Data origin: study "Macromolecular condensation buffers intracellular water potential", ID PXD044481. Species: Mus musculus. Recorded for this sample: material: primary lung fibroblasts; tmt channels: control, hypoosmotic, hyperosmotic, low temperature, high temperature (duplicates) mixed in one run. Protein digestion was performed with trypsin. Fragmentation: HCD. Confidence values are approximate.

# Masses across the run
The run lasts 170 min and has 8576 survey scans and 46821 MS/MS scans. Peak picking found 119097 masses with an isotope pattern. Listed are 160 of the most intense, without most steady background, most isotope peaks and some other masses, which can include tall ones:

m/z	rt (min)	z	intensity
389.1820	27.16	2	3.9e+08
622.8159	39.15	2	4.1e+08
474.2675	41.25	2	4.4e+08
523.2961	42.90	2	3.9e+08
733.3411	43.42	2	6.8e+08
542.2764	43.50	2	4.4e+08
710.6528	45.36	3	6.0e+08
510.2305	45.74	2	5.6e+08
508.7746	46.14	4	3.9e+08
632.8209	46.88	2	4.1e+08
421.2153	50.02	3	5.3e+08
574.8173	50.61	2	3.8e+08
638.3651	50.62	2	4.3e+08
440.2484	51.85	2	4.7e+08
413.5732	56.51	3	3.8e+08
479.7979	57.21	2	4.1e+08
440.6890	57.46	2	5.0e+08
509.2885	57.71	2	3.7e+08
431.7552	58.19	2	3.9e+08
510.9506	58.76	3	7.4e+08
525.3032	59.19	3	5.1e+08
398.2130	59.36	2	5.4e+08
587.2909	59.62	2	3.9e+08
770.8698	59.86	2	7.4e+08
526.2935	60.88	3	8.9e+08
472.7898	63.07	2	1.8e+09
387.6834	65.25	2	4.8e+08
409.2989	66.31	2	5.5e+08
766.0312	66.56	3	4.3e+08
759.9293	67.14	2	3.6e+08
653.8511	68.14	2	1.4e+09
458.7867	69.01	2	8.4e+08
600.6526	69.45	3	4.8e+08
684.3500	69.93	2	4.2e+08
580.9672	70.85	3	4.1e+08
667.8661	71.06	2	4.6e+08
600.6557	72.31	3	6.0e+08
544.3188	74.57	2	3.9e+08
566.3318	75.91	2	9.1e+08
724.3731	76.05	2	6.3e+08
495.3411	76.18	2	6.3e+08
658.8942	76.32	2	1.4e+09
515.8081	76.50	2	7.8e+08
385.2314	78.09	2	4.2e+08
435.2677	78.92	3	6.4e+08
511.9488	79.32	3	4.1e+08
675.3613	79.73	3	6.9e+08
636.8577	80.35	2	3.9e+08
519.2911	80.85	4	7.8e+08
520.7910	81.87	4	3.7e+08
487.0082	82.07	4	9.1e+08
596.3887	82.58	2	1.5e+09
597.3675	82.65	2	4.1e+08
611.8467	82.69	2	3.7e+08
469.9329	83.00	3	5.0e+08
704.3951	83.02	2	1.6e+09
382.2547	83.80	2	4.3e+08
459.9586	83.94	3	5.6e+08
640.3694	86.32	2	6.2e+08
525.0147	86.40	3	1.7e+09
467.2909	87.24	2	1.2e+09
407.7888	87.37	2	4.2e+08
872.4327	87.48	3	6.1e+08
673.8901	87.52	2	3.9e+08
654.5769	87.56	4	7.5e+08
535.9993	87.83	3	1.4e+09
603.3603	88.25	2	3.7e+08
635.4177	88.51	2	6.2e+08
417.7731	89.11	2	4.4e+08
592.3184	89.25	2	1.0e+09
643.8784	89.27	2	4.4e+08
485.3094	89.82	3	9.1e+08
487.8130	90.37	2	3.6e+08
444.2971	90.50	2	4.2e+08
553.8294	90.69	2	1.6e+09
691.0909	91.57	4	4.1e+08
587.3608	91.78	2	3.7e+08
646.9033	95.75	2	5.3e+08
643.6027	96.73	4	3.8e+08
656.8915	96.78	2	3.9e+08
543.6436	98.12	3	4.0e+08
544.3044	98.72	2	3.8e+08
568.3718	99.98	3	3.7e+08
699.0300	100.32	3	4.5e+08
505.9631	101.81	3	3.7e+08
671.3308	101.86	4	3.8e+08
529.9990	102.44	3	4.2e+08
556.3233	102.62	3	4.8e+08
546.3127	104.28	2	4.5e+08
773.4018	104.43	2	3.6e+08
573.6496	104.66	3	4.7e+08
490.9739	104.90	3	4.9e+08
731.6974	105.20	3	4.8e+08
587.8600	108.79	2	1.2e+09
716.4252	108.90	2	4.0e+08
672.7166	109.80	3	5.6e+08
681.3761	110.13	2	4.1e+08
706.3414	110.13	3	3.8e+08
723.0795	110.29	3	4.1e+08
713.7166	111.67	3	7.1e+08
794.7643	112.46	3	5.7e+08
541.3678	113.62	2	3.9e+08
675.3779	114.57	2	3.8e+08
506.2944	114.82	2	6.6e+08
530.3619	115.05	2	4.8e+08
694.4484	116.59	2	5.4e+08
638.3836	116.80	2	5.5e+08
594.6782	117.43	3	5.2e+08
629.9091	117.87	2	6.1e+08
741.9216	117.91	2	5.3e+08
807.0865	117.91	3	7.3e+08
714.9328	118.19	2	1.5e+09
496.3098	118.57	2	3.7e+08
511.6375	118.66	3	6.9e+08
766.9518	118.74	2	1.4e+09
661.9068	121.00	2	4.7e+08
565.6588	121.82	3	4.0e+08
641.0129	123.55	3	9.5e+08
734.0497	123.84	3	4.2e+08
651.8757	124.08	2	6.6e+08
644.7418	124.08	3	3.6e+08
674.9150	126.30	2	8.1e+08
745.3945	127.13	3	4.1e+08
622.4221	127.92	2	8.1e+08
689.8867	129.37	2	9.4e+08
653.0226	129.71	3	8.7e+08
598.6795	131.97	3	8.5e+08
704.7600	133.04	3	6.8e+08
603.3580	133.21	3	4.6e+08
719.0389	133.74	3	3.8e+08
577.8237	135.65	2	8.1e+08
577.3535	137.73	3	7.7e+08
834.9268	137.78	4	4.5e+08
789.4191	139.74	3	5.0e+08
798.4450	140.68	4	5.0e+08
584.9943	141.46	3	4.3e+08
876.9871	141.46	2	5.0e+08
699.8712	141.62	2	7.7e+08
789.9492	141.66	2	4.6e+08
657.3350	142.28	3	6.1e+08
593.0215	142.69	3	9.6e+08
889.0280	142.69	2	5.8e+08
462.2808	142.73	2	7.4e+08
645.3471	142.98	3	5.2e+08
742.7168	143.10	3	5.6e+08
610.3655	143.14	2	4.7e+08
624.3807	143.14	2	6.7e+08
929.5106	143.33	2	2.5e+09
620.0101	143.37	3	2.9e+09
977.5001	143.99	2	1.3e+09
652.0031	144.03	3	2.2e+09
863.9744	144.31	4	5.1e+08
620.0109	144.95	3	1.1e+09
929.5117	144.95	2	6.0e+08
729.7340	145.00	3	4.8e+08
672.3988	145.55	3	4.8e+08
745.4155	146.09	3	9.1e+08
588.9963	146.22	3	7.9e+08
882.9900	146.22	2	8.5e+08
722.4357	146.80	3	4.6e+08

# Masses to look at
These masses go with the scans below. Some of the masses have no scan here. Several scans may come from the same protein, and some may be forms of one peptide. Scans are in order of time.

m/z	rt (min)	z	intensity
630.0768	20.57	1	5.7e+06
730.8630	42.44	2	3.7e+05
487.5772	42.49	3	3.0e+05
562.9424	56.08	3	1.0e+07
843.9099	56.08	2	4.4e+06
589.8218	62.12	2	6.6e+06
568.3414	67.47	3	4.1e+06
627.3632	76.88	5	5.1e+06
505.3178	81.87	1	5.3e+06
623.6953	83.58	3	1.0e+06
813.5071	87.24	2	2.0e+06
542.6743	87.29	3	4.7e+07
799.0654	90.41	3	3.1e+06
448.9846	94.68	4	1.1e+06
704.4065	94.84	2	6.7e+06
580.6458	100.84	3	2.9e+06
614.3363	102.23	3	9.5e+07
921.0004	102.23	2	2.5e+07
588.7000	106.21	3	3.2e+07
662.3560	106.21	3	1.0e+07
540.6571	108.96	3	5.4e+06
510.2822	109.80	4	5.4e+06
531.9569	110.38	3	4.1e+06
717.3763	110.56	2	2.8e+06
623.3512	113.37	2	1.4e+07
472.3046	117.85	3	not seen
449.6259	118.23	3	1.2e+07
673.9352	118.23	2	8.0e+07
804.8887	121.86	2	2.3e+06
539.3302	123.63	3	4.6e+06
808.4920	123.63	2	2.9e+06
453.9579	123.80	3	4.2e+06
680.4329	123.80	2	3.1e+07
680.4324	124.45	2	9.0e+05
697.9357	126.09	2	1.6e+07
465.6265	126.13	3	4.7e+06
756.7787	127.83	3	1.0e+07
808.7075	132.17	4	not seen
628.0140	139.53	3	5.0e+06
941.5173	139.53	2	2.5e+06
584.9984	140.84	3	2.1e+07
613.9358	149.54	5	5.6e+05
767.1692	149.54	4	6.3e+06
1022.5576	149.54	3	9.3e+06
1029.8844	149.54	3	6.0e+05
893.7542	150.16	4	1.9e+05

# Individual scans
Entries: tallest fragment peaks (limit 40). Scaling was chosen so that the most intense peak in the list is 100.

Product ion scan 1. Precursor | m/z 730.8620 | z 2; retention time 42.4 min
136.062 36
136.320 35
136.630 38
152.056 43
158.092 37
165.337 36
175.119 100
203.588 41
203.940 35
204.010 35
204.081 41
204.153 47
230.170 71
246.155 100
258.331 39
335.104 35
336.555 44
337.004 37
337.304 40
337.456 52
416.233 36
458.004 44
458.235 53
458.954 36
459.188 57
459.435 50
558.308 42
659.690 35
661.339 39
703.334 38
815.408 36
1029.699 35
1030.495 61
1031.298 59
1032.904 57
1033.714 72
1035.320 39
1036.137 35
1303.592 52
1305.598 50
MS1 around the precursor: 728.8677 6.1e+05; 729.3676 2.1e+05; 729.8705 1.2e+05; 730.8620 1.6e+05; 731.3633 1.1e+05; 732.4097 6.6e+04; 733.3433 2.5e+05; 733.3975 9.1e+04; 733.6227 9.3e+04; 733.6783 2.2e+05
Suggested sequence: (+229.16)-GEAAAEGAAEEAR
Chance of being right: 99%
Could also be: -
Protein: Golgi resident protein GCP60 (Acbd3, Q8BMP6)
Matched peaks: 175.119 [y1], 246.155 [y2], 230.170 [tag ion], 558.308 [b4], 703.334 [y7], 158.092 [y1-NH3], 416.233 [b2], 815.408 [b7]

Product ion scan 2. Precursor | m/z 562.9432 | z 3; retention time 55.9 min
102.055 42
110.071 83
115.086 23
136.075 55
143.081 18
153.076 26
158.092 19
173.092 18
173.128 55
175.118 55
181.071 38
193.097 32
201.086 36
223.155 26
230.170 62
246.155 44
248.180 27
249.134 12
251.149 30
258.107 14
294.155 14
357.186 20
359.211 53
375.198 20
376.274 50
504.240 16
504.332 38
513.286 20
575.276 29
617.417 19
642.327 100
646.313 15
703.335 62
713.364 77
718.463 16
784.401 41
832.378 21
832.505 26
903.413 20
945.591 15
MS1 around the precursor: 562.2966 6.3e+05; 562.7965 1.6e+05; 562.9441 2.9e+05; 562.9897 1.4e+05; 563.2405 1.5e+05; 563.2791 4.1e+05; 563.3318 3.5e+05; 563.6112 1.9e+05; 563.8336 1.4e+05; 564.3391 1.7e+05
Compared with scan 1, the neutral mass is about 226.10 Da heavier. Shared peaks include that scan's y1, y2 and y7. Shifted by that mass: that scan's b2 to 642.327 (b4 here), b4 to 784.401 (b6 here).
Suggested sequence: (+229.16)-EPGEAAAEGAAEEAR
Chance of being right: 99%
Could also be: -
Protein: Golgi resident protein GCP60 (Acbd3, Q8BMP6)
Matched peaks: 642.327 [b4], 713.364 [b5], 230.170 [tag ion], 703.335 [y7], 175.118 [y1], 359.211 [b1], 246.155 [y2], 102.055 [imm. E], 784.401 [b6], 201.086 [int EA], 575.276 [y5], 115.086 [int AA-CO], 832.378 [y8], 375.198 [y3], 357.186 [y3-H2O], 903.413 [y9], 513.286 [b3], 158.092 [y1-NH3], 143.081 [int AA], 173.092 [int EA-CO], 504.240 [y4], 646.313 [y6], 258.107 [int GEA]

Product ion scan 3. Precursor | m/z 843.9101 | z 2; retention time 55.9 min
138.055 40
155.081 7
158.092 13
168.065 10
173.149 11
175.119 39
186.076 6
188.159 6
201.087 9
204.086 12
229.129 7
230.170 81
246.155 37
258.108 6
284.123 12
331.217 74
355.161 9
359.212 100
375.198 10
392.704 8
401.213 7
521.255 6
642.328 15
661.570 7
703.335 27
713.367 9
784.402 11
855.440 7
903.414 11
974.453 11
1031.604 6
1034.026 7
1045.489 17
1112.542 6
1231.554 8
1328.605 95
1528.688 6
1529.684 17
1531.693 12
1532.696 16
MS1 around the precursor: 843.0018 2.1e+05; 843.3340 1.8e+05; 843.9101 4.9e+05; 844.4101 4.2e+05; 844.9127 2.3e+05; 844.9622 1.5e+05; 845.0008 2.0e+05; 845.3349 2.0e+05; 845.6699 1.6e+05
Same neutral mass as scan 2, at another charge and at about the same time. Shared peaks include scan 2's b4, b5, b6, y1, y2, y3, y7 and y9.
Suggested sequence: (+229.16)-EPGEAAAEGAAEEAR
Chance of being right: 99%
Could also be: -
Protein: Golgi resident protein GCP60 (Acbd3, Q8BMP6)
Matched peaks: 359.212 [b1], 1328.605 [y14], 230.170 [tag ion], 331.217 [a1], 175.119 [y1], 246.155 [y2], 703.335 [y7], 1045.489 [y11], 642.328 [b4], 158.092 [y1-NH3], 284.123 [int PGE], 903.414 [y9], 784.402 [b6], 974.453 [y10], 375.198 [y3], 355.161 [int PGEA], 201.087 [int EA], 713.367 [b5], 1231.554 [y13], 155.081 [int PG], 855.440 [b7], 229.129 [y2-NH3], 1112.542 [b10], 258.108 [int GEA]

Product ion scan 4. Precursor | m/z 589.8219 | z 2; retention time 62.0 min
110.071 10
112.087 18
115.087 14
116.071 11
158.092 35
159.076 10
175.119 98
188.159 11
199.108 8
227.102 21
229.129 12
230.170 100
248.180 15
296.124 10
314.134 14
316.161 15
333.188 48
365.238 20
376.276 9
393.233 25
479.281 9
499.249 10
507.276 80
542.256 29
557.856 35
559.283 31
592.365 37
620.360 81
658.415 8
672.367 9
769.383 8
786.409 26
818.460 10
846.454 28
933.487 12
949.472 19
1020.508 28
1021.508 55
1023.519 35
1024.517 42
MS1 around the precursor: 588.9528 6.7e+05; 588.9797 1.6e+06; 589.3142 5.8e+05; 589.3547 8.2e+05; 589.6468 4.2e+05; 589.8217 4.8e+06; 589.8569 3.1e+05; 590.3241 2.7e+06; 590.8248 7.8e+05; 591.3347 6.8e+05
Suggested sequence: (+229.16)-YNLPESAR
Chance of being right: 99%
Could also be: -
Protein: 5'-nucleotidase domain-containing protein 1 (Nt5dc1, Q8C5P5)
Matched peaks: 230.170 [tag ion], 175.119 [y1], 620.360 [b3], 507.276 [b2], 333.188 [y3], 592.365 [a3], 158.092 [y1-NH3], 559.283 [y5], 542.256 [y5-NH3], 846.454 [b5], 786.409 [y7], 393.233 [b1], 227.102 [int PE], 365.238 [a1], 112.087 [imm. R-NH3], 316.161 [y3-NH3], 314.134 [int PES], 933.487 [b6], 229.129 [y2-NH3], 296.124 [int PES-H2O], 159.076 [int SA], 818.460 [a5], 479.281 [a2], 672.367 [y6], 769.383 [y7-NH3], 199.108 [int PE-CO]

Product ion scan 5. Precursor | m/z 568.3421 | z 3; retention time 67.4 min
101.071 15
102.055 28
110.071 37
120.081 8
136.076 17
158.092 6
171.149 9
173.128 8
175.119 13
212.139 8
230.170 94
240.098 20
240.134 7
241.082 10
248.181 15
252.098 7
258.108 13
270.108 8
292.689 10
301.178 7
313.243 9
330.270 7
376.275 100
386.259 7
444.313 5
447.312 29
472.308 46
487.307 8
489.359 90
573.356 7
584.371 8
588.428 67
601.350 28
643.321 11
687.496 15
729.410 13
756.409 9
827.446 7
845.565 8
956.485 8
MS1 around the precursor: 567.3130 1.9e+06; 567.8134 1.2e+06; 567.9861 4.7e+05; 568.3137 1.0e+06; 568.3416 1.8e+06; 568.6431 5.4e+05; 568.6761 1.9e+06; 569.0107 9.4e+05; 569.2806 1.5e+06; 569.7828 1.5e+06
Suggested sequence: NK(+229.16)EQEGTVVLK(+229.16)
Chance of being right: 99%
Could also be: -
Protein: Intersectin-1 (Itsn1, Q9Z0R4)
Matched peaks: 376.275 [y1], 230.170 [tag ion], 489.359 [y2], 588.428 [y3], 472.308 [b2], 102.055 [imm. E], 601.350 [b3], 240.098 [int EQ-H2O], 101.071 [imm. Q], 687.496 [y4], 258.108 [int EQ], 729.410 [b4], 845.565 [y6], 487.307 [int K(+229.16)E], 386.259 [y5-NH3++], 301.178 [b3++], 573.356 [a3], 444.313 [a2]

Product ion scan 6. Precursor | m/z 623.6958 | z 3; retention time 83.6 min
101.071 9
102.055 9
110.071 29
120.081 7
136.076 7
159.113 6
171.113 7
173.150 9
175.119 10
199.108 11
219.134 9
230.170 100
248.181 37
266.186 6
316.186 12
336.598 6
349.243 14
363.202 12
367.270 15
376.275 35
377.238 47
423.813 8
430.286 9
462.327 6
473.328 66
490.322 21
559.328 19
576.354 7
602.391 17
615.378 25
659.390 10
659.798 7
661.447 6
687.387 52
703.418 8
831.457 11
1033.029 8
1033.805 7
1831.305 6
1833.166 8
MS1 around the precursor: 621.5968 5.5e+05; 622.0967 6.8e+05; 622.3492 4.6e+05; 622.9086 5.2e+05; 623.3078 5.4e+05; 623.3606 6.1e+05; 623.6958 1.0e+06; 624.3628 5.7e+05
Suggested sequence: (+229.16)-TVEQPPVSVTEPK(+229.16)
Chance of being right: 99%
Could also be: -
Protein: DNA polymerase delta subunit 3 (Pold3, Q9EQ28)
Matched peaks: 230.170 [tag ion], 473.328 [y2], 687.387 [b4], 376.275 [y1], 559.328 [b3], 659.390 [a4], 101.071 [imm. Q], 102.055 [imm. E], 430.286 [b2], 703.418 [y4]

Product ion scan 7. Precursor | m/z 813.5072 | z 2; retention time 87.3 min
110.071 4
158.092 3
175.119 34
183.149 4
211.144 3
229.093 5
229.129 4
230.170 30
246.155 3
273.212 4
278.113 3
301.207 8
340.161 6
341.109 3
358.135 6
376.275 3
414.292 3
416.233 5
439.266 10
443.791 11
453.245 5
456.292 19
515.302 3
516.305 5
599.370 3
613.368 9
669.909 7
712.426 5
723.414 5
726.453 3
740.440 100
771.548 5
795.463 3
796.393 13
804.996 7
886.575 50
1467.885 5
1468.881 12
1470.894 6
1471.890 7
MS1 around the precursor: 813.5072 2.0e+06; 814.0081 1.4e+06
Suggested sequence: (+229.16)-ALK(+229.16)DPNQLIR
Chance of being right: 99%
Could also be: -
Protein: AP-3 complex subunit beta-1 (Ap3b1, Q9Z1T1)
Matched peaks: 740.440 [y6], 886.575 [b4], 175.119 [y1], 230.170 [tag ion], 613.368 [b7++], 301.207 [b1], 804.996 [p-NH3++], 669.909 [b8++], 340.161 [int PNQ], 723.414 [y6-NH3], 771.548 [b3], 453.245 [int PNQL], 273.212 [a1], 726.453 [b9++], 158.092 [y1-NH3], 414.292 [b2]

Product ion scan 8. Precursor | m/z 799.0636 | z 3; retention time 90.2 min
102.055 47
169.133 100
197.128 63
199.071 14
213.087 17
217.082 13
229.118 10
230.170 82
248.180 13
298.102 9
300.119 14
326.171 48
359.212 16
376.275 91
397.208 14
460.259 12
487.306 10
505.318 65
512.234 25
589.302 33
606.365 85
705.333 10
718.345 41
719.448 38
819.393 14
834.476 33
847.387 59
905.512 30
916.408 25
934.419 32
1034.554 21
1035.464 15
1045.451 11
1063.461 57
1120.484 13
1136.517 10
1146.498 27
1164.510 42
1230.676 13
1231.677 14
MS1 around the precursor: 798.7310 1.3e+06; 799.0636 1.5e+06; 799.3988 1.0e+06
Suggested sequence: (+229.16)-ETEEESETPVEADLTEK(+229.16) as its M+1 isotope
Chance of being right: 99%
Could also be: -
Protein: Metastasis-associated protein MTA3 (Mta3, Q924K8)
Matched peaks: 169.133 [int PV-CO], 376.275 [y1], 606.365 [y3], 230.170 [tag ion], 505.318 [y2], 197.128 [int PV], 847.387 [b5], 1063.461 [b7], 326.171 [int PVE], 102.055 [imm. E], 1164.510 [b8], 718.345 [b4], 719.448 [y4], 834.476 [y5], 589.302 [b3], 934.419 [b6], 905.512 [y6], 1146.498 [b8-H2O], 916.408 [b6-H2O], 512.234 [int PVEAD], 1034.554 [y7], 359.212 [b1], 1035.464 [a7], 1231.677 [y9 13C], 397.208 [int PVEA], 199.071 [int ES-H2O], 819.393 [a5], 1230.676 [y9], 217.082 [int ES], 460.259 [b2], 1045.451 [b7-H2O], 229.118 [int VE], 487.306 [y2-H2O], 1136.517 [a8]

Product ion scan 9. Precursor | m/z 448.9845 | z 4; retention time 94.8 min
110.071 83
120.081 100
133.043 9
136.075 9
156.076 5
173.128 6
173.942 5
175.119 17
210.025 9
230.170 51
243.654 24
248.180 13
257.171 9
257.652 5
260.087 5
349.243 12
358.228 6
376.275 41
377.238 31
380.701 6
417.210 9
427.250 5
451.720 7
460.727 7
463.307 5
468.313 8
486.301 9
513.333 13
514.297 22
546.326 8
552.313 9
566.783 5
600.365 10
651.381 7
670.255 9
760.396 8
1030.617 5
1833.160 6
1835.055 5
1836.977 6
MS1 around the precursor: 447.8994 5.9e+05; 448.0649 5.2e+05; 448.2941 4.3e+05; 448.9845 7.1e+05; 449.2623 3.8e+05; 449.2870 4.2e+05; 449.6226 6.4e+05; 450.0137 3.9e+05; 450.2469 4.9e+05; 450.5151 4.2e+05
Suggested sequence: (+229.16)-FHFGDSLC(+57.02)SHK(+229.16)
Chance of being right: 99%
Could also be: -
Protein: Mitochondrial-processing peptidase subunit beta (Pmpcb, Q9CXT8)
Matched peaks: 120.081 [imm. F], 110.071 [imm. H], 230.170 [tag ion], 376.275 [y1], 377.238 [b1], 514.297 [b2], 513.333 [y2], 349.243 [a1], 600.365 [y3], 257.171 [y2++], 486.301 [a2], 133.043 [imm. C(cam)], 417.210 [b5++], 760.396 [y4], 460.727 [b6++], 451.720 [b6-H2O++], 380.701 [y4++], 260.087 [int GDS], 257.652 [b2++], 566.783 [y8++]

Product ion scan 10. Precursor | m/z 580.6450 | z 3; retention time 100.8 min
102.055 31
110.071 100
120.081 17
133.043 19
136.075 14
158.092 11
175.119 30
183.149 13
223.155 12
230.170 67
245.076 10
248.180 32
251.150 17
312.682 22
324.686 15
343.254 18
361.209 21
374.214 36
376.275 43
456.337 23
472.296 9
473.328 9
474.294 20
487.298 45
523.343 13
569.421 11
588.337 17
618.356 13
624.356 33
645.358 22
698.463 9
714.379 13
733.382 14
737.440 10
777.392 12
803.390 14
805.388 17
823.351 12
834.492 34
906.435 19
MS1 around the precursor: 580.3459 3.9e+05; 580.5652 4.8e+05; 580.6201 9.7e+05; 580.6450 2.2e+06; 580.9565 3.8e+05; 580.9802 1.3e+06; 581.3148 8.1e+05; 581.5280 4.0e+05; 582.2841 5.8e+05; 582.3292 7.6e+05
Suggested sequence: (+229.16)-MLNGC(+57.02)TPLHLAAGR
Chance of being right: 99%
Could also be: -
Protein: NF-kappa-B inhibitor epsilon (Nfkbie, O54910)
Matched peaks: 110.071 [imm. H], 230.170 [tag ion], 487.298 [y5], 374.214 [y4], 834.492 [y8], 624.356 [y6], 175.119 [y1], 312.682 [y6++], 645.358 [b4], 361.209 [b1], 474.294 [b2], 906.435 [b6], 133.043 [imm. C(cam)], 251.150 [int LH], 805.388 [b5], 588.337 [b3], 223.155 [int LH-CO], 777.392 [a5], 158.092 [y1-NH3], 737.440 [y7]

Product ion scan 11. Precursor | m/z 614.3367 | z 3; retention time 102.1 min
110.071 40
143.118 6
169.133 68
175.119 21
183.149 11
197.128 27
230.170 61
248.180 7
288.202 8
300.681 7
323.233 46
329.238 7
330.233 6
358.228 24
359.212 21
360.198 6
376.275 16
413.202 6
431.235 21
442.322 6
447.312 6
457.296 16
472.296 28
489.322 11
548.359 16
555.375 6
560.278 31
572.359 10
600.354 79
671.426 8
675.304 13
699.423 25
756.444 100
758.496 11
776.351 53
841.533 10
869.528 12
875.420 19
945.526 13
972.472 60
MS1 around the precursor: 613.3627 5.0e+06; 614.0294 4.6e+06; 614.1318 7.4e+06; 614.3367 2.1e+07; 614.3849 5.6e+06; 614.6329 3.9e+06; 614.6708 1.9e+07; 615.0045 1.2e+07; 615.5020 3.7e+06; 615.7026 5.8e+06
Suggested sequence: (+229.16)-ELQVGIPVTDEAGQR
Chance of being right: 99%
Could also be: -
Protein: Sideroflexin-3 (Sfxn3, Q91V61)
Matched peaks: 756.444 [b5], 600.354 [b3], 169.133 [int PV-CO], 230.170 [tag ion], 972.472 [y9], 776.351 [y7], 560.278 [y5], 472.296 [b2], 197.128 [int PV], 699.423 [b4], 431.235 [y4], 175.119 [y1], 359.212 [b1], 875.420 [y8], 675.304 [y6], 869.528 [b6], 572.359 [a3], 841.533 [a6], 671.426 [a4], 413.202 [int PVTD], 360.198 [y3]

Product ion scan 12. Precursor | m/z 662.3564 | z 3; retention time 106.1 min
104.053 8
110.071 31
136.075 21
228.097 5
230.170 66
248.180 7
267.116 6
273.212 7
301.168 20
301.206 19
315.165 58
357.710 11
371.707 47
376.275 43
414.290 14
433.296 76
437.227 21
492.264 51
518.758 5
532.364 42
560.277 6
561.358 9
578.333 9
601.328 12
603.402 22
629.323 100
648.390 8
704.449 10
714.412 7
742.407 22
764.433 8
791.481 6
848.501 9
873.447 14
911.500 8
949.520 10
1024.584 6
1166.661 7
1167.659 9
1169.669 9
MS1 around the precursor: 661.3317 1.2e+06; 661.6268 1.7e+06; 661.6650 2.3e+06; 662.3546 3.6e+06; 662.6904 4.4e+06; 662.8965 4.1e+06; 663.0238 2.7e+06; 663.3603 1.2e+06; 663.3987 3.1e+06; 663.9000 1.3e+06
Suggested sequence: (+229.16)-FDHIMYTGSTAVGK(+229.16)
Chance of being right: 99%
Could also be: -
Protein: Aldehyde dehydrogenase, dimeric NADP-preferring (Aldh3a1, P47739)
Matched peaks: 629.323 [b3], 433.296 [y2], 230.170 [tag ion], 315.165 [b3++], 492.264 [b2], 371.707 [b4++], 376.275 [y1], 532.364 [y3], 110.071 [imm. H], 742.407 [b4], 603.402 [y4], 136.075 [imm. Y], 437.227 [b5++], 873.447 [b5], 601.328 [a3], 704.449 [y5], 848.501 [y7], 104.053 [imm. M], 714.412 [a4], 791.481 [y6], 560.277 [b7-H2O++], 518.758 [b6++]

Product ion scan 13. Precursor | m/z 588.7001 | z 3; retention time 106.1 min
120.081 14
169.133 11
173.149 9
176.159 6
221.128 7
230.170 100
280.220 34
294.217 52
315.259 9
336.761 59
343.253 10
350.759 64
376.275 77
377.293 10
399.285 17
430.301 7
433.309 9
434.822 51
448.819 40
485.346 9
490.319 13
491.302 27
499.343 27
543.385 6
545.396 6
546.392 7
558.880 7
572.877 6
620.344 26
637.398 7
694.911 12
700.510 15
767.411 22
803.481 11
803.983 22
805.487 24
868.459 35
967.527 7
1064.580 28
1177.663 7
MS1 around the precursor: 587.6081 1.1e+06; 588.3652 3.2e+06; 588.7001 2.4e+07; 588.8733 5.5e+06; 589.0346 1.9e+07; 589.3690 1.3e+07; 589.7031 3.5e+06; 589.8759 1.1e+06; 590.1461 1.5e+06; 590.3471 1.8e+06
Suggested sequence: (+229.16)-K(+229.16)LPVTFEDK(+229.16)
Chance of being right: 99%
Could also be: -
Protein: Intersectin-1 (Itsn1, Q9Z0R4) (or a close relative)
Matched peaks: 230.170 [tag ion], 376.275 [y1], 350.759 [b2++], 294.217 [b1++], 448.819 [b4++], 868.459 [y5], 1064.580 [y7], 491.302 [y2], 499.343 [b5++], 620.344 [y3], 767.411 [y4], 399.285 [b3++], 700.510 [b2], 120.081 [imm. F], 694.911 [b8++], 1177.663 [y8], 967.527 [y6], 637.398 [b7++], 572.877 [b6++]

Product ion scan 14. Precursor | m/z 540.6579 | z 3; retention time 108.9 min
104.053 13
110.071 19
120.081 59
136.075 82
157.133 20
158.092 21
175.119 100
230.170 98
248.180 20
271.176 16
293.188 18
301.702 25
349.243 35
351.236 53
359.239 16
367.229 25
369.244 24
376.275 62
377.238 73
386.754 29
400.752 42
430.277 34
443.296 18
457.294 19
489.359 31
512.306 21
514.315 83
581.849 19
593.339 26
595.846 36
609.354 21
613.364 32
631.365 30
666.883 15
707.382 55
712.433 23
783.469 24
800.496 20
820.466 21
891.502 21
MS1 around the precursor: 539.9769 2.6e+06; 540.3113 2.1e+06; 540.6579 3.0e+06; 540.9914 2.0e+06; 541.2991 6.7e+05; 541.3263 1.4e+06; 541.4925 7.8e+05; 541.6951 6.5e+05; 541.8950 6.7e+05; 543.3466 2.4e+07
Suggested sequence: (+229.16)-RPFVAINYAAIR
Chance of being right: 99%
Could also be: -
Protein: Metastasis-associated protein MTA3 (Mta3, Q924K8)
Matched peaks: 175.119 [y1], 230.170 [tag ion], 514.315 [b7++], 136.075 [imm. Y], 120.081 [imm. F], 707.382 [y6], 400.752 [b5++], 595.846 [b8++], 430.277 [y4], 613.364 [b3-NH3], 631.365 [b9++], 593.339 [y5], 783.469 [b5-NH3], 712.433 [b4-NH3], 891.502 [y8], 820.466 [y7], 158.092 [y1-NH3], 800.496 [b5], 457.294 [b6++], 359.239 [y3], 271.176 [y2-NH3], 666.883 [b10++]

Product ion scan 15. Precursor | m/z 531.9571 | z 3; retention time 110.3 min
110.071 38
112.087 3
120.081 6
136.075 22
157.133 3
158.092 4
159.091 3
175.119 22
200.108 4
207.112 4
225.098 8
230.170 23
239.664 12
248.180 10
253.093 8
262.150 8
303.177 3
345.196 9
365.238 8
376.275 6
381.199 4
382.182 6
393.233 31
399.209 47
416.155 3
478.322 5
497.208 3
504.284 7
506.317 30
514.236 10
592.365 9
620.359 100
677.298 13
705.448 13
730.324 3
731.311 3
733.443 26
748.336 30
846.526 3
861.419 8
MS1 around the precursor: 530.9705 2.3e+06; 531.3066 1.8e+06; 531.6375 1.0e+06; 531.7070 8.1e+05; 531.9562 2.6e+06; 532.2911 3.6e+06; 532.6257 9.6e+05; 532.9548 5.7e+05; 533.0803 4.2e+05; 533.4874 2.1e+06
Suggested sequence: (+229.16)-YINILAYDHSR
Chance of being right: 99%
Could also be: -
Protein: Receptor-type tyrosine-protein phosphatase gamma (Ptprg, Q05909)
Matched peaks: 620.359 [b3], 399.209 [y3], 110.071 [imm. H], 393.233 [b1], 506.317 [b2], 748.336 [y6], 733.443 [b4], 230.170 [tag ion], 175.119 [y1], 136.075 [imm. Y], 677.298 [y5], 705.448 [a4], 514.236 [y4], 592.365 [a3], 253.093 [int DH], 365.238 [a1], 262.150 [y2], 861.419 [y7], 225.098 [int HS], 382.182 [y3-NH3], 478.322 [a2], 158.092 [y1-NH3], 200.108 [y3++], 381.199 [y3-H2O], 731.311 [y6-NH3], 112.087 [imm. R-NH3], 416.155 [int YDH], 497.208 [y4-NH3], 730.324 [y6-H2O], 846.526 [b5]

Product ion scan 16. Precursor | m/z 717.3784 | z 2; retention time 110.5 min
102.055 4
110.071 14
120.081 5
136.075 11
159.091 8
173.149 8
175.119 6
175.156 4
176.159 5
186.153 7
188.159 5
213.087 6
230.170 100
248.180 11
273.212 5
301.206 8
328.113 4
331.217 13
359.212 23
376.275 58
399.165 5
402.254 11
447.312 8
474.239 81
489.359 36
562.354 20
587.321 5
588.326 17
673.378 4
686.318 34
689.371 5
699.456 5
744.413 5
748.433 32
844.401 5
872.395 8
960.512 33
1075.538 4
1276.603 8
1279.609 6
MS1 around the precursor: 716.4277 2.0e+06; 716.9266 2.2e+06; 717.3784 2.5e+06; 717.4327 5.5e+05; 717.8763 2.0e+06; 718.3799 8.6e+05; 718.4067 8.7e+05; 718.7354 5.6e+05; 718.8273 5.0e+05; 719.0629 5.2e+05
Suggested sequence: (+229.16)-EDPDWWK(+229.16)
Chance of being right: 99%
Could also be: -
Protein: Intersectin-1 (Itsn1, Q9Z0R4)
Matched peaks: 230.170 [tag ion], 474.239 [b2], 376.275 [y1], 686.318 [b4], 960.512 [y5], 748.433 [y3], 359.212 [b1], 562.354 [y2], 331.217 [a1], 872.395 [b5], 159.091 [imm. W], 213.087 [int DP], 844.401 [a5], 399.165 [int PDW], 102.055 [imm. E], 1075.538 [y6], 328.113 [int DPD]

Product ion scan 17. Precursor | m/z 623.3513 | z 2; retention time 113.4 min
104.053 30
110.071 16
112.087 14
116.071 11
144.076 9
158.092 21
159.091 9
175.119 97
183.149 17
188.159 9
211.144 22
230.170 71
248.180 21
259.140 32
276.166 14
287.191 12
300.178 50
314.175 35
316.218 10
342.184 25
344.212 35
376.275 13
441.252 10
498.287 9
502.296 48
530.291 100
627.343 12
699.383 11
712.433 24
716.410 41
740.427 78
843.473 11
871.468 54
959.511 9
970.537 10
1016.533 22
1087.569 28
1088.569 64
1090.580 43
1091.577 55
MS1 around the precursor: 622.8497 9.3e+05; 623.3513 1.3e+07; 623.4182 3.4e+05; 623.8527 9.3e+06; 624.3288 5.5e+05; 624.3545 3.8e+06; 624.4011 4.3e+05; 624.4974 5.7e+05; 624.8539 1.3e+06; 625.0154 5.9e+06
Suggested sequence: (+229.16)-GGWPIMVTR
Chance of being right: 99%
Could also be: -
Protein: D-glucuronyl C5-epimerase (Glce, Q9EPS3)
Matched peaks: 530.291 [b3], 175.119 [y1], 740.427 [b5], 230.170 [tag ion], 871.468 [b6], 502.296 [a3], 716.410 [y6], 344.212 [b2], 259.140 [y2-NH3], 104.053 [imm. M], 342.184 [int PIM], 712.433 [a5], 211.144 [int PI], 158.092 [y1-NH3], 183.149 [int PI-CO], 276.166 [y2], 112.087 [imm. R-NH3], 627.343 [b4], 287.191 [b1], 843.473 [a6], 699.383 [y6-NH3], 970.537 [b7], 441.252 [int PIMV], 316.218 [a2], 959.511 [y8], 159.091 [imm. W]

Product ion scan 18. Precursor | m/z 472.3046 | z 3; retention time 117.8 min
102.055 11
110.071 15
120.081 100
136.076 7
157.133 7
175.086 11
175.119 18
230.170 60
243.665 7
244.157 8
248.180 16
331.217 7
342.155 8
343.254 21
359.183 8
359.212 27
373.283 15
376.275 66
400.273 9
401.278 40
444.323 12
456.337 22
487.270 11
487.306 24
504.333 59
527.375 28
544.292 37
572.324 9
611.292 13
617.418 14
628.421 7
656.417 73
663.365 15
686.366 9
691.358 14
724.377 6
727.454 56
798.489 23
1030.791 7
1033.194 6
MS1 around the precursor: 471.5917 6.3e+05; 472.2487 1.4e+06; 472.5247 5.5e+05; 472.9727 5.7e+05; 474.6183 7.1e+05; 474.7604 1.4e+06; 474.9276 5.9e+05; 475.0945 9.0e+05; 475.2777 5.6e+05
Suggested sequence: (+229.16)-LLAEAALQK(+229.16)
Chance of being right: 99%
Could also be: -
Protein: WD repeat-containing protein 35 (Wdr35, Q8BND3)
Matched peaks: 656.417 [b4], 376.275 [y1], 230.170 [tag ion], 504.333 [y2], 727.454 [b5], 527.375 [b3], 487.306 [y2-NH3], 798.489 [b6], 456.337 [b2], 343.254 [b1], 617.418 [y3], 102.055 [imm. E], 244.157 [y2-NH3++], 628.421 [a4]

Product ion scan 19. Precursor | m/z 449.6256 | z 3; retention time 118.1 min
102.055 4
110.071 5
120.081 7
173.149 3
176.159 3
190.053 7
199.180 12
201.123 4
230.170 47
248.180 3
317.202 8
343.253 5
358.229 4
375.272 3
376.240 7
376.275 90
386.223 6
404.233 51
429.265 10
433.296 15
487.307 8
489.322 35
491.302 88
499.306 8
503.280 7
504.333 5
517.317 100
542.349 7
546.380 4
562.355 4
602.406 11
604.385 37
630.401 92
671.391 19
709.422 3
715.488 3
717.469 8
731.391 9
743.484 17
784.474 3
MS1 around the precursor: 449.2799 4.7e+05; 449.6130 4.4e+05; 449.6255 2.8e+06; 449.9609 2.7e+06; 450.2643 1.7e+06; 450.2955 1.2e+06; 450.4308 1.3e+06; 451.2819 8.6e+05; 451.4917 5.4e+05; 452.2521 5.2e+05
Suggested sequence: (+229.16)-SSILLIDK(+229.16)
Chance of being right: 99%
Could also be: -
Protein: Isoform 2 of Synaptopodin (Synpo, Q8CC35-2) (or a close relative)
Matched peaks: 517.317 [b3], 630.401 [b4], 376.275 [y1], 491.302 [y2], 404.233 [b2], 230.170 [tag ion], 604.385 [y3], 489.322 [a3], 743.484 [b5], 602.406 [a4], 717.469 [y4], 317.202 [b1], 499.306 [b3-H2O], 376.240 [a2], 386.223 [b2-H2O], 201.123 [int SI], 715.488 [a5]

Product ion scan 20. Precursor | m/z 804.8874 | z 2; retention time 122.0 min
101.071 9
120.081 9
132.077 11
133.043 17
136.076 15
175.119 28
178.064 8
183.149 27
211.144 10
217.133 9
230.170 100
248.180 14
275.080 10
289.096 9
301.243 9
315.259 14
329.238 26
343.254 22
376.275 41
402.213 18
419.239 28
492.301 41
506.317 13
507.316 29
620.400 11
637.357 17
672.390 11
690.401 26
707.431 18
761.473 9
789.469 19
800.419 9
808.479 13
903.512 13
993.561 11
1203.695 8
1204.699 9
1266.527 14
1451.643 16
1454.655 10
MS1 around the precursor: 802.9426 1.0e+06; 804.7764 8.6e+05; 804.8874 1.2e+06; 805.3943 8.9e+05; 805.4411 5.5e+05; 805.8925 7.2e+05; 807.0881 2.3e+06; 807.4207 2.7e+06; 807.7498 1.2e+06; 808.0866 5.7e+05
Suggested sequence: (+229.16)-LYMYC(+57.02)TEPFR
Chance of being right: 99%
Could also be: -
Protein: Endoplasmic reticulum transmembrane helix translocase (Atp13a1, Q9EPE9)
Matched peaks: 230.170 [tag ion], 175.119 [y1], 419.239 [y3], 343.254 [b1], 402.213 [y3-NH3], 133.043 [imm. C(cam)], 637.357 [b3], 136.076 [imm. Y], 315.259 [a1], 1266.527 [y9], 506.317 [b2], 120.081 [imm. F], 800.419 [b4]

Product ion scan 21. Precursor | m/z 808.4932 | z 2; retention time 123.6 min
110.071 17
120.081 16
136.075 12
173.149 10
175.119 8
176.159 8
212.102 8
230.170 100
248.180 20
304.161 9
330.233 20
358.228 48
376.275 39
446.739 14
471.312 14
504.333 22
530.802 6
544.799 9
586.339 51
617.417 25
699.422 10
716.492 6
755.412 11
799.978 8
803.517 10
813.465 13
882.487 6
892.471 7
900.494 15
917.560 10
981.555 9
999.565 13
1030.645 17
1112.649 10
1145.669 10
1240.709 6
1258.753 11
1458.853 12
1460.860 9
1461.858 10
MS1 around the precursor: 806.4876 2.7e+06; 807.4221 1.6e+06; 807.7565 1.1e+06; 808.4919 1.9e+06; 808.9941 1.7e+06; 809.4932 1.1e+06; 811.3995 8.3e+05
Suggested sequence: (+229.16)-QIDLNSVLQK(+229.16)
Chance of being right: 99%
Could also be: -
Protein: Ribonuclease T2-B (Rnaset2b, C0HKG6)
Matched peaks: 230.170 [tag ion], 586.339 [b3], 358.228 [b1], 376.275 [y1], 617.417 [y3], 504.333 [y2], 330.233 [a1], 1030.645 [y7], 900.494 [b6], 471.312 [b2], 813.465 [b5], 999.565 [b7], 1258.753 [y9], 699.422 [b4], 917.560 [y6], 1145.669 [y8], 1112.649 [b8], 803.517 [y5], 981.555 [b7-H2O], 799.978 [p-NH3++], 1240.709 [b9], 716.492 [y4], 882.487 [b6-H2O]

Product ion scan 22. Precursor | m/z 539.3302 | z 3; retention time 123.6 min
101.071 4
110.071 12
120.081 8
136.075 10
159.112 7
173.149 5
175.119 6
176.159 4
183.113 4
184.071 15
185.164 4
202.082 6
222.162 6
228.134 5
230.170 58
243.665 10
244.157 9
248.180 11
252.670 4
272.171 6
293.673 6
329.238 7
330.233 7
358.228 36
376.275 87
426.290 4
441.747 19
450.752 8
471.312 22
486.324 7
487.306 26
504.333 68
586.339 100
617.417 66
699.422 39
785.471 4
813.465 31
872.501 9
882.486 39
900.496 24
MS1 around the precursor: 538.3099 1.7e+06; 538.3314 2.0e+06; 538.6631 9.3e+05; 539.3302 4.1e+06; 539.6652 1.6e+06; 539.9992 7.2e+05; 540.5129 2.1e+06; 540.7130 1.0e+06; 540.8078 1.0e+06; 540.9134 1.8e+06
Same neutral mass as scan 21, in a different charge state and at about the same time. Shared peaks include that scan's b2, b3, b4, b5, b6, y1, y2 and y3.
Suggested sequence: (+229.16)-QIDLNSVLQK(+229.16)
Chance of being right: 99%
Could also be: -
Protein: Ribonuclease T2-B (Rnaset2b, C0HKG6)
Matched peaks: 586.339 [b3], 376.275 [y1], 504.333 [y2], 617.417 [y3], 230.170 [tag ion], 699.422 [b4], 882.486 [b6-H2O], 358.228 [b1], 813.465 [b5], 487.306 [y2-NH3], 900.496 [b6], 471.312 [b2], 184.071 [int NS-H2O], 244.157 [y2-NH3++], 872.501 [a6], 486.324 [y2-H2O], 330.233 [a1], 202.082 [int NS], 228.134 [int LN], 785.471 [a5], 101.071 [imm. Q], 252.670 [y2++]

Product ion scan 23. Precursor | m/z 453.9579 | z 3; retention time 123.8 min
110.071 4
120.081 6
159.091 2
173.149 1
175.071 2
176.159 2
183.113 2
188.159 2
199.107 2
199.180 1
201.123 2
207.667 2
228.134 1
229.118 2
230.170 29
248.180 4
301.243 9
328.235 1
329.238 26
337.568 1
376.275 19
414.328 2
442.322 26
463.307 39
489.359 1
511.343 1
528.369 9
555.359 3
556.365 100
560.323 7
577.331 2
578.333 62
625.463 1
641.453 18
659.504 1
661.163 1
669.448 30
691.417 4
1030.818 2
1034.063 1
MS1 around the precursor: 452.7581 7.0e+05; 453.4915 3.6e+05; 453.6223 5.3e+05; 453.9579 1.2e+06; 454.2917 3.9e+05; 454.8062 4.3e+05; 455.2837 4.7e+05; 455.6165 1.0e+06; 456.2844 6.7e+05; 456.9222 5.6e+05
Suggested sequence: (+229.16)-VINLIDSK(+229.16)
Chance of being right: 99%
Could also be: -
Protein: Aldehyde dehydrogenase, dimeric NADP-preferring (Aldh3a1, P47739)
Matched peaks: 556.365 [b3], 578.333 [y3], 463.307 [y2], 669.448 [b4], 230.170 [tag ion], 329.238 [b1], 442.322 [b2], 376.275 [y1], 641.453 [a4], 301.243 [a1], 528.369 [a3], 560.323 [y3-H2O], 691.417 [y4], 229.118 [int ID], 414.328 [a2], 201.123 [int ID-CO], 228.134 [int IN]

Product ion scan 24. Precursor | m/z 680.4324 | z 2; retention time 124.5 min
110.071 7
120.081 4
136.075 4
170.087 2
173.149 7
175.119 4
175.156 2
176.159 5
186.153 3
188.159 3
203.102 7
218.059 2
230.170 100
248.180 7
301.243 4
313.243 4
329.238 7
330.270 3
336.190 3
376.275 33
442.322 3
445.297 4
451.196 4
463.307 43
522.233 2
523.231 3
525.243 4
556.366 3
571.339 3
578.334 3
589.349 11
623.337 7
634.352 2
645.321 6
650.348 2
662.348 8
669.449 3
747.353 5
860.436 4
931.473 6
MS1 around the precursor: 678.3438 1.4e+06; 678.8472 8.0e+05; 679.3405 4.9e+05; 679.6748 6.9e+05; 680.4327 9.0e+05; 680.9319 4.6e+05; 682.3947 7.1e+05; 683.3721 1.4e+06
Same neutral mass as scan 23, in a different charge state. The peaks in common include scan 23's b1, b2, b3, b4, y1, y2 and y3.
Suggested sequence: (+229.16)-VINLIDSK(+229.16)
Chance of being right: 99%
Could also be: -
Protein: Aldehyde dehydrogenase, dimeric NADP-preferring (Aldh3a1, P47739)
Matched peaks: 230.170 [tag ion], 463.307 [y2], 376.275 [y1], 329.238 [b1], 301.243 [a1], 445.297 [y2-H2O], 669.449 [b4], 556.366 [b3], 442.322 [b2], 578.334 [y3]

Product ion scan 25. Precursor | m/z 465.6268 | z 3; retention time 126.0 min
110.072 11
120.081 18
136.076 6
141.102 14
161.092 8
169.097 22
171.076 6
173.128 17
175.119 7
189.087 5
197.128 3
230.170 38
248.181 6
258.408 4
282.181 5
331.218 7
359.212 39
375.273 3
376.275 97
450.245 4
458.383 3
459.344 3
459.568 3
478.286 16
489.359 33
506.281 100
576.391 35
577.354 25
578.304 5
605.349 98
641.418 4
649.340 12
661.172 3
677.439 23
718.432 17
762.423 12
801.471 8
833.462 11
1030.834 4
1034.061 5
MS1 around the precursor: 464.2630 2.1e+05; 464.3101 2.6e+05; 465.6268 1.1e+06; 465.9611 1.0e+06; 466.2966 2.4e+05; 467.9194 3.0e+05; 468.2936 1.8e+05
Suggested sequence: (+229.16)-EFVITSLK(+229.16)
Chance of being right: 99%
Could also be: -
Protein: Endoplasmic reticulum transmembrane helix translocase (Atp13a1, Q9EPE9)
Matched peaks: 506.281 [b2], 605.349 [b3], 376.275 [y1], 359.212 [b1], 230.170 [tag ion], 576.391 [y3], 489.359 [y2], 577.354 [a3], 677.439 [y4], 120.081 [imm. F], 718.432 [b4], 478.286 [a2], 161.092 [int TS-CO], 801.471 [b5-H2O], 331.218 [a1], 171.076 [int TS-H2O], 189.087 [int TS]

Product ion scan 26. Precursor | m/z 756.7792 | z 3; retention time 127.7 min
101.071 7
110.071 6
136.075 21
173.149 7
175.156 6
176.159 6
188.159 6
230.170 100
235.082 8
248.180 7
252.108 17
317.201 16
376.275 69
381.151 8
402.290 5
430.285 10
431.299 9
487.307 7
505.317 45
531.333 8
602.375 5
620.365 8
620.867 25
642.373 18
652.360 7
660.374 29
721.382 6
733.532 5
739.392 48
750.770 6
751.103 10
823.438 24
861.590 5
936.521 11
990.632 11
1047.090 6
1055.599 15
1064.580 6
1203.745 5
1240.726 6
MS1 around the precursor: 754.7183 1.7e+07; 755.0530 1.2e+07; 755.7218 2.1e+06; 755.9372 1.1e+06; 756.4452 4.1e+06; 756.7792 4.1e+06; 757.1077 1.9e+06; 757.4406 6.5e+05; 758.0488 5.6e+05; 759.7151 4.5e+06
Suggested sequence: (+229.16)-SLTEYLQNVEQK(+229.16)K(+229.16) as its M+1 isotope
Chance of being right: 99%
Could also be: -
Protein: Kinesin-1 heavy chain (Kif5b, Q61768)
Matched peaks: 230.170 [tag ion], 376.275 [y1], 660.374 [b4], 823.438 [b5], 136.075 [imm. Y], 317.201 [b1], 936.521 [b6], 990.632 [y4], 430.285 [b2], 751.103 [p-NH3+++ 13C], 431.299 [y3++], 531.333 [b3], 101.071 [imm. Q], 487.307 [y4-NH3++], 750.770 [p-NH3+++], 1064.580 [b7], 1203.745 [y6], 402.290 [a2], 861.590 [y3], 733.532 [y2], 602.375 [y6++]

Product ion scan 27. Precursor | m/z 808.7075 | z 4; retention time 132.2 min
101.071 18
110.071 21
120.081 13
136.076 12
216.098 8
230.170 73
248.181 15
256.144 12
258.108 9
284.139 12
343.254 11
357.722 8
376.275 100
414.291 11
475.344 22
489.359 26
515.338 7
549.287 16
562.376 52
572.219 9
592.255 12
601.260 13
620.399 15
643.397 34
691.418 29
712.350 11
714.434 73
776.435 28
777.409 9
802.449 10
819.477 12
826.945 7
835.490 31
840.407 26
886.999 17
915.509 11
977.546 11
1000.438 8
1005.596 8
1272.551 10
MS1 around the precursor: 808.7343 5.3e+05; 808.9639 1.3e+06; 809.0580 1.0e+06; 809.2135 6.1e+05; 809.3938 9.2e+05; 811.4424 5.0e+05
Suggested sequence: (+229.16)-LATQAPWSTTEK(+229.16)GPLTISAQESVK(+229.16) as its M+1 isotope
Chance of being right: 99%
Could also be: -
Protein: Intersectin-1 (Itsn1, Q9Z0R4)
Matched peaks: 376.275 [y1], 714.434 [b5], 230.170 [tag ion], 562.376 [y3], 643.397 [b4], 691.418 [y4], 475.344 [y2], 101.071 [imm. Q], 886.999 [b12++], 819.477 [y5], 256.144 [int PW-CO], 284.139 [int PW], 414.291 [b2], 343.254 [b1], 915.509 [b13++], 977.546 [y7], 802.449 [y5-NH3], 258.108 [int QE], 515.338 [b3]

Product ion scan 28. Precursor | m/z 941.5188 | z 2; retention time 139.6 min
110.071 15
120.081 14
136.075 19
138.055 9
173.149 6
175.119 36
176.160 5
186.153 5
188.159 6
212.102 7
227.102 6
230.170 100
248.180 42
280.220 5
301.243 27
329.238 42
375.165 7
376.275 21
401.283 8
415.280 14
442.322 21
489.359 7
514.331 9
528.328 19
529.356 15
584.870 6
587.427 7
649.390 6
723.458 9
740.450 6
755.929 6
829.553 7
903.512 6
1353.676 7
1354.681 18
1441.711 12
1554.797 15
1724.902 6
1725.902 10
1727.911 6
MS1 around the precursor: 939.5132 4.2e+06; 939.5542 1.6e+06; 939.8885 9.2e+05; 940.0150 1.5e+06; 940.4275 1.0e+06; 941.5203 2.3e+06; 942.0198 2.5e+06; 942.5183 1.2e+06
Suggested sequence: (+229.16)-VLSPNYVVQLYSDR
Chance of being right: 90%
Could also be: -
Protein: Polynucleotide 5'-hydroxyl-kinase NOL9 (Nol9, Q3TZX8)
Matched peaks: 230.170 [tag ion], 329.238 [b1], 175.119 [y1], 301.243 [a1], 442.322 [b2], 136.075 [imm. Y], 529.356 [b3], 1353.676 [y11], 375.165 [int PNY], 740.450 [b5], 903.512 [b6]

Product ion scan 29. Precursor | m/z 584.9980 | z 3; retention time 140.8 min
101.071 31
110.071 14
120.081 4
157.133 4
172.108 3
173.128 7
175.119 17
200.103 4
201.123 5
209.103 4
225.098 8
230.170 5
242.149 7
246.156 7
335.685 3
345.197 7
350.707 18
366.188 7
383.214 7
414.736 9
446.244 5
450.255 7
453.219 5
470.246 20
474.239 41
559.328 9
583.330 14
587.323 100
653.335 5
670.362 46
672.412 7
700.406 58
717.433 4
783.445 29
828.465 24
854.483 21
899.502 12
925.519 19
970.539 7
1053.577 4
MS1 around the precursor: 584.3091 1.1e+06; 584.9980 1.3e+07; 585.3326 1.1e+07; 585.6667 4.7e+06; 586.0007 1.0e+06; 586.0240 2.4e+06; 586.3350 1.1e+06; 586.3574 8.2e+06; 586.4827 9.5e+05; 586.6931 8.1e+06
Suggested sequence: (+229.16)-DELLQAALSLSHAR
Chance of being right: 99%
Could also be: -
Protein: D-glutamate cyclase, mitochondrial (Dglucy, Q8BH86)
Matched peaks: 587.323 [b3], 700.406 [b4], 670.362 [y6], 474.239 [b2], 101.071 [imm. Q], 783.445 [y7], 828.465 [b5], 854.483 [y8], 470.246 [y4], 925.519 [y9], 175.119 [y1], 110.071 [imm. H], 583.330 [y5], 899.502 [b6], 559.328 [a3], 225.098 [int SH], 383.214 [y3], 246.156 [y2], 345.197 [b1], 366.188 [y3-NH3], 242.149 [int LQ], 970.539 [b7], 672.412 [a4], 173.128 [int LS-CO], 446.244 [a2], 453.219 [y4-NH3], 201.123 [int LS], 653.335 [y6-NH3], 230.170 [tag ion], 209.103 [int HA], 200.103 [int QA], 1053.577 [y10], 172.108 [int QA-CO], 335.685 [y6++]

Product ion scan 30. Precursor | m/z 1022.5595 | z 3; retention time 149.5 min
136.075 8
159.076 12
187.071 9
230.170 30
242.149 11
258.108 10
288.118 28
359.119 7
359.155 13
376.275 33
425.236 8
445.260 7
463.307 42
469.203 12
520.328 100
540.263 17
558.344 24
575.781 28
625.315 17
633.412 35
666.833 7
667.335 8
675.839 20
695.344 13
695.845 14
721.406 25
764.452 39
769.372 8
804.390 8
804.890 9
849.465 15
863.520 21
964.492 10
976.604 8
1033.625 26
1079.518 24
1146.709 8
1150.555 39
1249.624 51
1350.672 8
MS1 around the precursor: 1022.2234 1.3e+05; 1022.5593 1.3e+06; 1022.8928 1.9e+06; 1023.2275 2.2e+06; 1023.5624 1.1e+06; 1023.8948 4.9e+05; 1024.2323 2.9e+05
Suggested sequence: (+229.16)-TNLYQDDAVTGEAAGLALGLVMLGSK(+229.16)
Chance of being right: 99%
Could also be: -
Protein: 26S proteasome non-ATPase regulatory subunit 1 (Psmd1, Q3TXS7)
Matched peaks: 520.328 [y3], 1249.624 [b9], 463.307 [y2], 764.452 [y5], 1150.555 [b8], 633.412 [y4], 376.275 [y1], 230.170 [tag ion], 288.118 [int TGE], 1033.625 [y8], 721.406 [b4], 558.344 [b3], 1079.518 [b7], 863.520 [y6], 849.465 [b5], 359.155 [int TGEA], 159.076 [int TG], 242.149 [int AGL], 258.108 [int GEA], 964.492 [b6], 187.071 [int DA], 1146.709 [y9], 1350.672 [b10], 976.604 [y7], 136.075 [imm. Y], 359.119 [int QDD], 445.260 [b2]

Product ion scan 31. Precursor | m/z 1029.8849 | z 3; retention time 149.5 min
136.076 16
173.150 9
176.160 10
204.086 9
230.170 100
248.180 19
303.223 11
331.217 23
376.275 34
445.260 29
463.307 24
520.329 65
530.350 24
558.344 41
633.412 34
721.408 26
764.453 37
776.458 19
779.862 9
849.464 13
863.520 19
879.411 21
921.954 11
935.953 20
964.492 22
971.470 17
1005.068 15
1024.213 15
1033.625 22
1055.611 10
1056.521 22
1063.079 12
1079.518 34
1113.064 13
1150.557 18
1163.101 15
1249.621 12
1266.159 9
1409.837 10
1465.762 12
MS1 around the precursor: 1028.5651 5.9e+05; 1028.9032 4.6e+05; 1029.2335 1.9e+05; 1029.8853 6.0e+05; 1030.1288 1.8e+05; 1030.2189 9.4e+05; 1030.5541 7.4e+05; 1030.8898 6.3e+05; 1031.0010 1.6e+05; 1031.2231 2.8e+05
Suggested sequence: no reliable match

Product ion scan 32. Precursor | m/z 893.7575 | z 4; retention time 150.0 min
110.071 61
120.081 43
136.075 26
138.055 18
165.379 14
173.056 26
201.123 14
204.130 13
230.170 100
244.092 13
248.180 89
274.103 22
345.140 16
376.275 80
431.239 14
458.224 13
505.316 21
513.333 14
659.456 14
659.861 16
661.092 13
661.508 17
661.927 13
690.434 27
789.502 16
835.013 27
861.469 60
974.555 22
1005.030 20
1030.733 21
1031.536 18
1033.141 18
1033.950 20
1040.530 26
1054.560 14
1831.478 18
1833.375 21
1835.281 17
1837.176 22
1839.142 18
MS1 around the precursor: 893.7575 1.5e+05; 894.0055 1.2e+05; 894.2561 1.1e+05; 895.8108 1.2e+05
Suggested sequence: (+229.16)-MITSAAGIISLLDEEEPQLK(+229.16)EFALHK(+229.16) as its M+1 isotope
Chance of being right: 60%
Could also be: -
Protein: 26S proteasome non-ATPase regulatory subunit 1 (Psmd1, Q3TXS7), if the peptide is right
Matched peaks: 230.170 [tag ion], 376.275 [y1], 110.071 [imm. H], 861.469 [b7], 120.081 [imm. F], 835.013 [y10++], 974.555 [b8], 513.333 [y2]

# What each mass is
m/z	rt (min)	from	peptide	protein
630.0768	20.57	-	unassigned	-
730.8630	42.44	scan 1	(+229.16)-GEAAAEGAAEEAR	Acbd3
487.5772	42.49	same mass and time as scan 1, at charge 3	(+229.16)-GEAAAEGAAEEAR	Acbd3
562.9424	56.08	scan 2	(+229.16)-EPGEAAAEGAAEEAR	Acbd3
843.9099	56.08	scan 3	(+229.16)-EPGEAAAEGAAEEAR	Acbd3
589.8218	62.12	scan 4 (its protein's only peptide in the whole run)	(+229.16)-YNLPESAR	Nt5dc1 (rests on one peptide)
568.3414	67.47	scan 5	NK(+229.16)EQEGTVVLK(+229.16)	Itsn1
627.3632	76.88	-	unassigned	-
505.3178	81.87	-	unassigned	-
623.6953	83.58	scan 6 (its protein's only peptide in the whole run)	(+229.16)-TVEQPPVSVTEPK(+229.16)	Pold3 (rests on one peptide)
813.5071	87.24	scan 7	(+229.16)-ALK(+229.16)DPNQLIR	Ap3b1
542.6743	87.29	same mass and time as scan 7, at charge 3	(+229.16)-ALK(+229.16)DPNQLIR	Ap3b1
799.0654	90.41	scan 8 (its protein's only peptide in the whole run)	(+229.16)-ETEEESETPVEADLTEK(+229.16) as its M+1 isotope	Mta3 (rests on one peptide)
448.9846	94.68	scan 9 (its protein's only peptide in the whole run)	(+229.16)-FHFGDSLC(+57.02)SHK(+229.16)	Pmpcb (rests on one peptide)
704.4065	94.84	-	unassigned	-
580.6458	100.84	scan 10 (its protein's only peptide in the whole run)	(+229.16)-MLNGC(+57.02)TPLHLAAGR	Nfkbie (rests on one peptide)
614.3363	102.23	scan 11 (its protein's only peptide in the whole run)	(+229.16)-ELQVGIPVTDEAGQR	Sfxn3 (rests on one peptide)
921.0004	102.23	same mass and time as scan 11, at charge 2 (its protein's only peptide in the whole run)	(+229.16)-ELQVGIPVTDEAGQR	Sfxn3 (rests on one peptide)
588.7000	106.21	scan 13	(+229.16)-K(+229.16)LPVTFEDK(+229.16)	Itsn1 (or a close relative)
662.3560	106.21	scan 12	(+229.16)-FDHIMYTGSTAVGK(+229.16)	Aldh3a1
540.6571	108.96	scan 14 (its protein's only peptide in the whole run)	(+229.16)-RPFVAINYAAIR	Mta3 (rests on one peptide)
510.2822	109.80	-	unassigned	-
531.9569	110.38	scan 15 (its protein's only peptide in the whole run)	(+229.16)-YINILAYDHSR	Ptprg (rests on one peptide)
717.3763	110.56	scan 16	(+229.16)-EDPDWWK(+229.16)	Itsn1
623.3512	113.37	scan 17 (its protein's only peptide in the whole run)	(+229.16)-GGWPIMVTR	Glce (rests on one peptide)
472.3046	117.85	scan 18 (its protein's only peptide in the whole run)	(+229.16)-LLAEAALQK(+229.16)	Wdr35 (rests on one peptide)
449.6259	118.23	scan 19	(+229.16)-SSILLIDK(+229.16)	Synpo (or a close relative)
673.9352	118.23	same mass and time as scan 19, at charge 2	(+229.16)-SSILLIDK(+229.16)	Synpo (or a close relative)
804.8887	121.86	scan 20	(+229.16)-LYMYC(+57.02)TEPFR	Atp13a1
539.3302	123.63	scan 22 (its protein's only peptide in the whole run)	(+229.16)-QIDLNSVLQK(+229.16)	Rnaset2b (rests on one peptide)
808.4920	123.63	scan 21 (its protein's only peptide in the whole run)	(+229.16)-QIDLNSVLQK(+229.16)	Rnaset2b (rests on one peptide)
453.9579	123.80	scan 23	(+229.16)-VINLIDSK(+229.16)	Aldh3a1
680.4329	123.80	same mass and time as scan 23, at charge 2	(+229.16)-VINLIDSK(+229.16)	Aldh3a1
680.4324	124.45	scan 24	(+229.16)-VINLIDSK(+229.16)	Aldh3a1
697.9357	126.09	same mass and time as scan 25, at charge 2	(+229.16)-EFVITSLK(+229.16)	Atp13a1
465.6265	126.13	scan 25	(+229.16)-EFVITSLK(+229.16)	Atp13a1
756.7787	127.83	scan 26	(+229.16)-SLTEYLQNVEQK(+229.16)K(+229.16) as its M+1 isotope	Kif5b
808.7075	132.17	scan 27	(+229.16)-LATQAPWSTTEK(+229.16)GPLTISAQESVK(+229.16) as its M+1 isotope	Itsn1
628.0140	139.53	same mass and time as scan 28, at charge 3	(+229.16)-VLSPNYVVQLYSDR	Nol9
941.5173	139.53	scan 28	(+229.16)-VLSPNYVVQLYSDR	Nol9
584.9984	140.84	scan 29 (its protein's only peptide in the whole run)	(+229.16)-DELLQAALSLSHAR	Dglucy (rests on one peptide)
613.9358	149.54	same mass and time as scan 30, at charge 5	(+229.16)-TNLYQDDAVTGEAAGLALGLVMLGSK(+229.16)	Psmd1
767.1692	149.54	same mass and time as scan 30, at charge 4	(+229.16)-TNLYQDDAVTGEAAGLALGLVMLGSK(+229.16)	Psmd1
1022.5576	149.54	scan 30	(+229.16)-TNLYQDDAVTGEAAGLALGLVMLGSK(+229.16)	Psmd1
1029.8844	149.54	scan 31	unassigned	-
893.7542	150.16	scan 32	(+229.16)-MITSAAGIISLLDEEEPQLK(+229.16)EFALHK(+229.16) as its M+1 isotope (uncertain)	Psmd1, if the peptide is right

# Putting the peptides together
- Scans 1, 2 and 3: 2 peptides of Golgi resident protein GCP60 (Acbd3, Q8BMP6). These scans cover residues 56-70 of its 525 residues.
- Scans 5, 13, 16 and 27: 4 peptides of Intersectin-1 (Itsn1, Q9Z0R4). These scans cover residues 344-352, 461-471, 716-739 and 1181-1187 of its 1714 residues. 1 of the peptides could also come from a close relative.
- Scans 8 and 14: 2 peptides of Metastasis-associated protein MTA3 (Mta3, Q924K8). These scans cover residues 65-81 and 492-503 of its 591 residues.
- Scans 12, 23 and 24: 2 peptides of Aldehyde dehydrogenase, dimeric NADP-preferring (Aldh3a1, P47739). These scans cover residues 181-194 and 294-301 of its 453 residues.
- Scans 20 and 25: 2 peptides of Endoplasmic reticulum transmembrane helix translocase (Atp13a1, Q9EPE9). These scans cover residues 508-517 and 843-850 of its 1200 residues.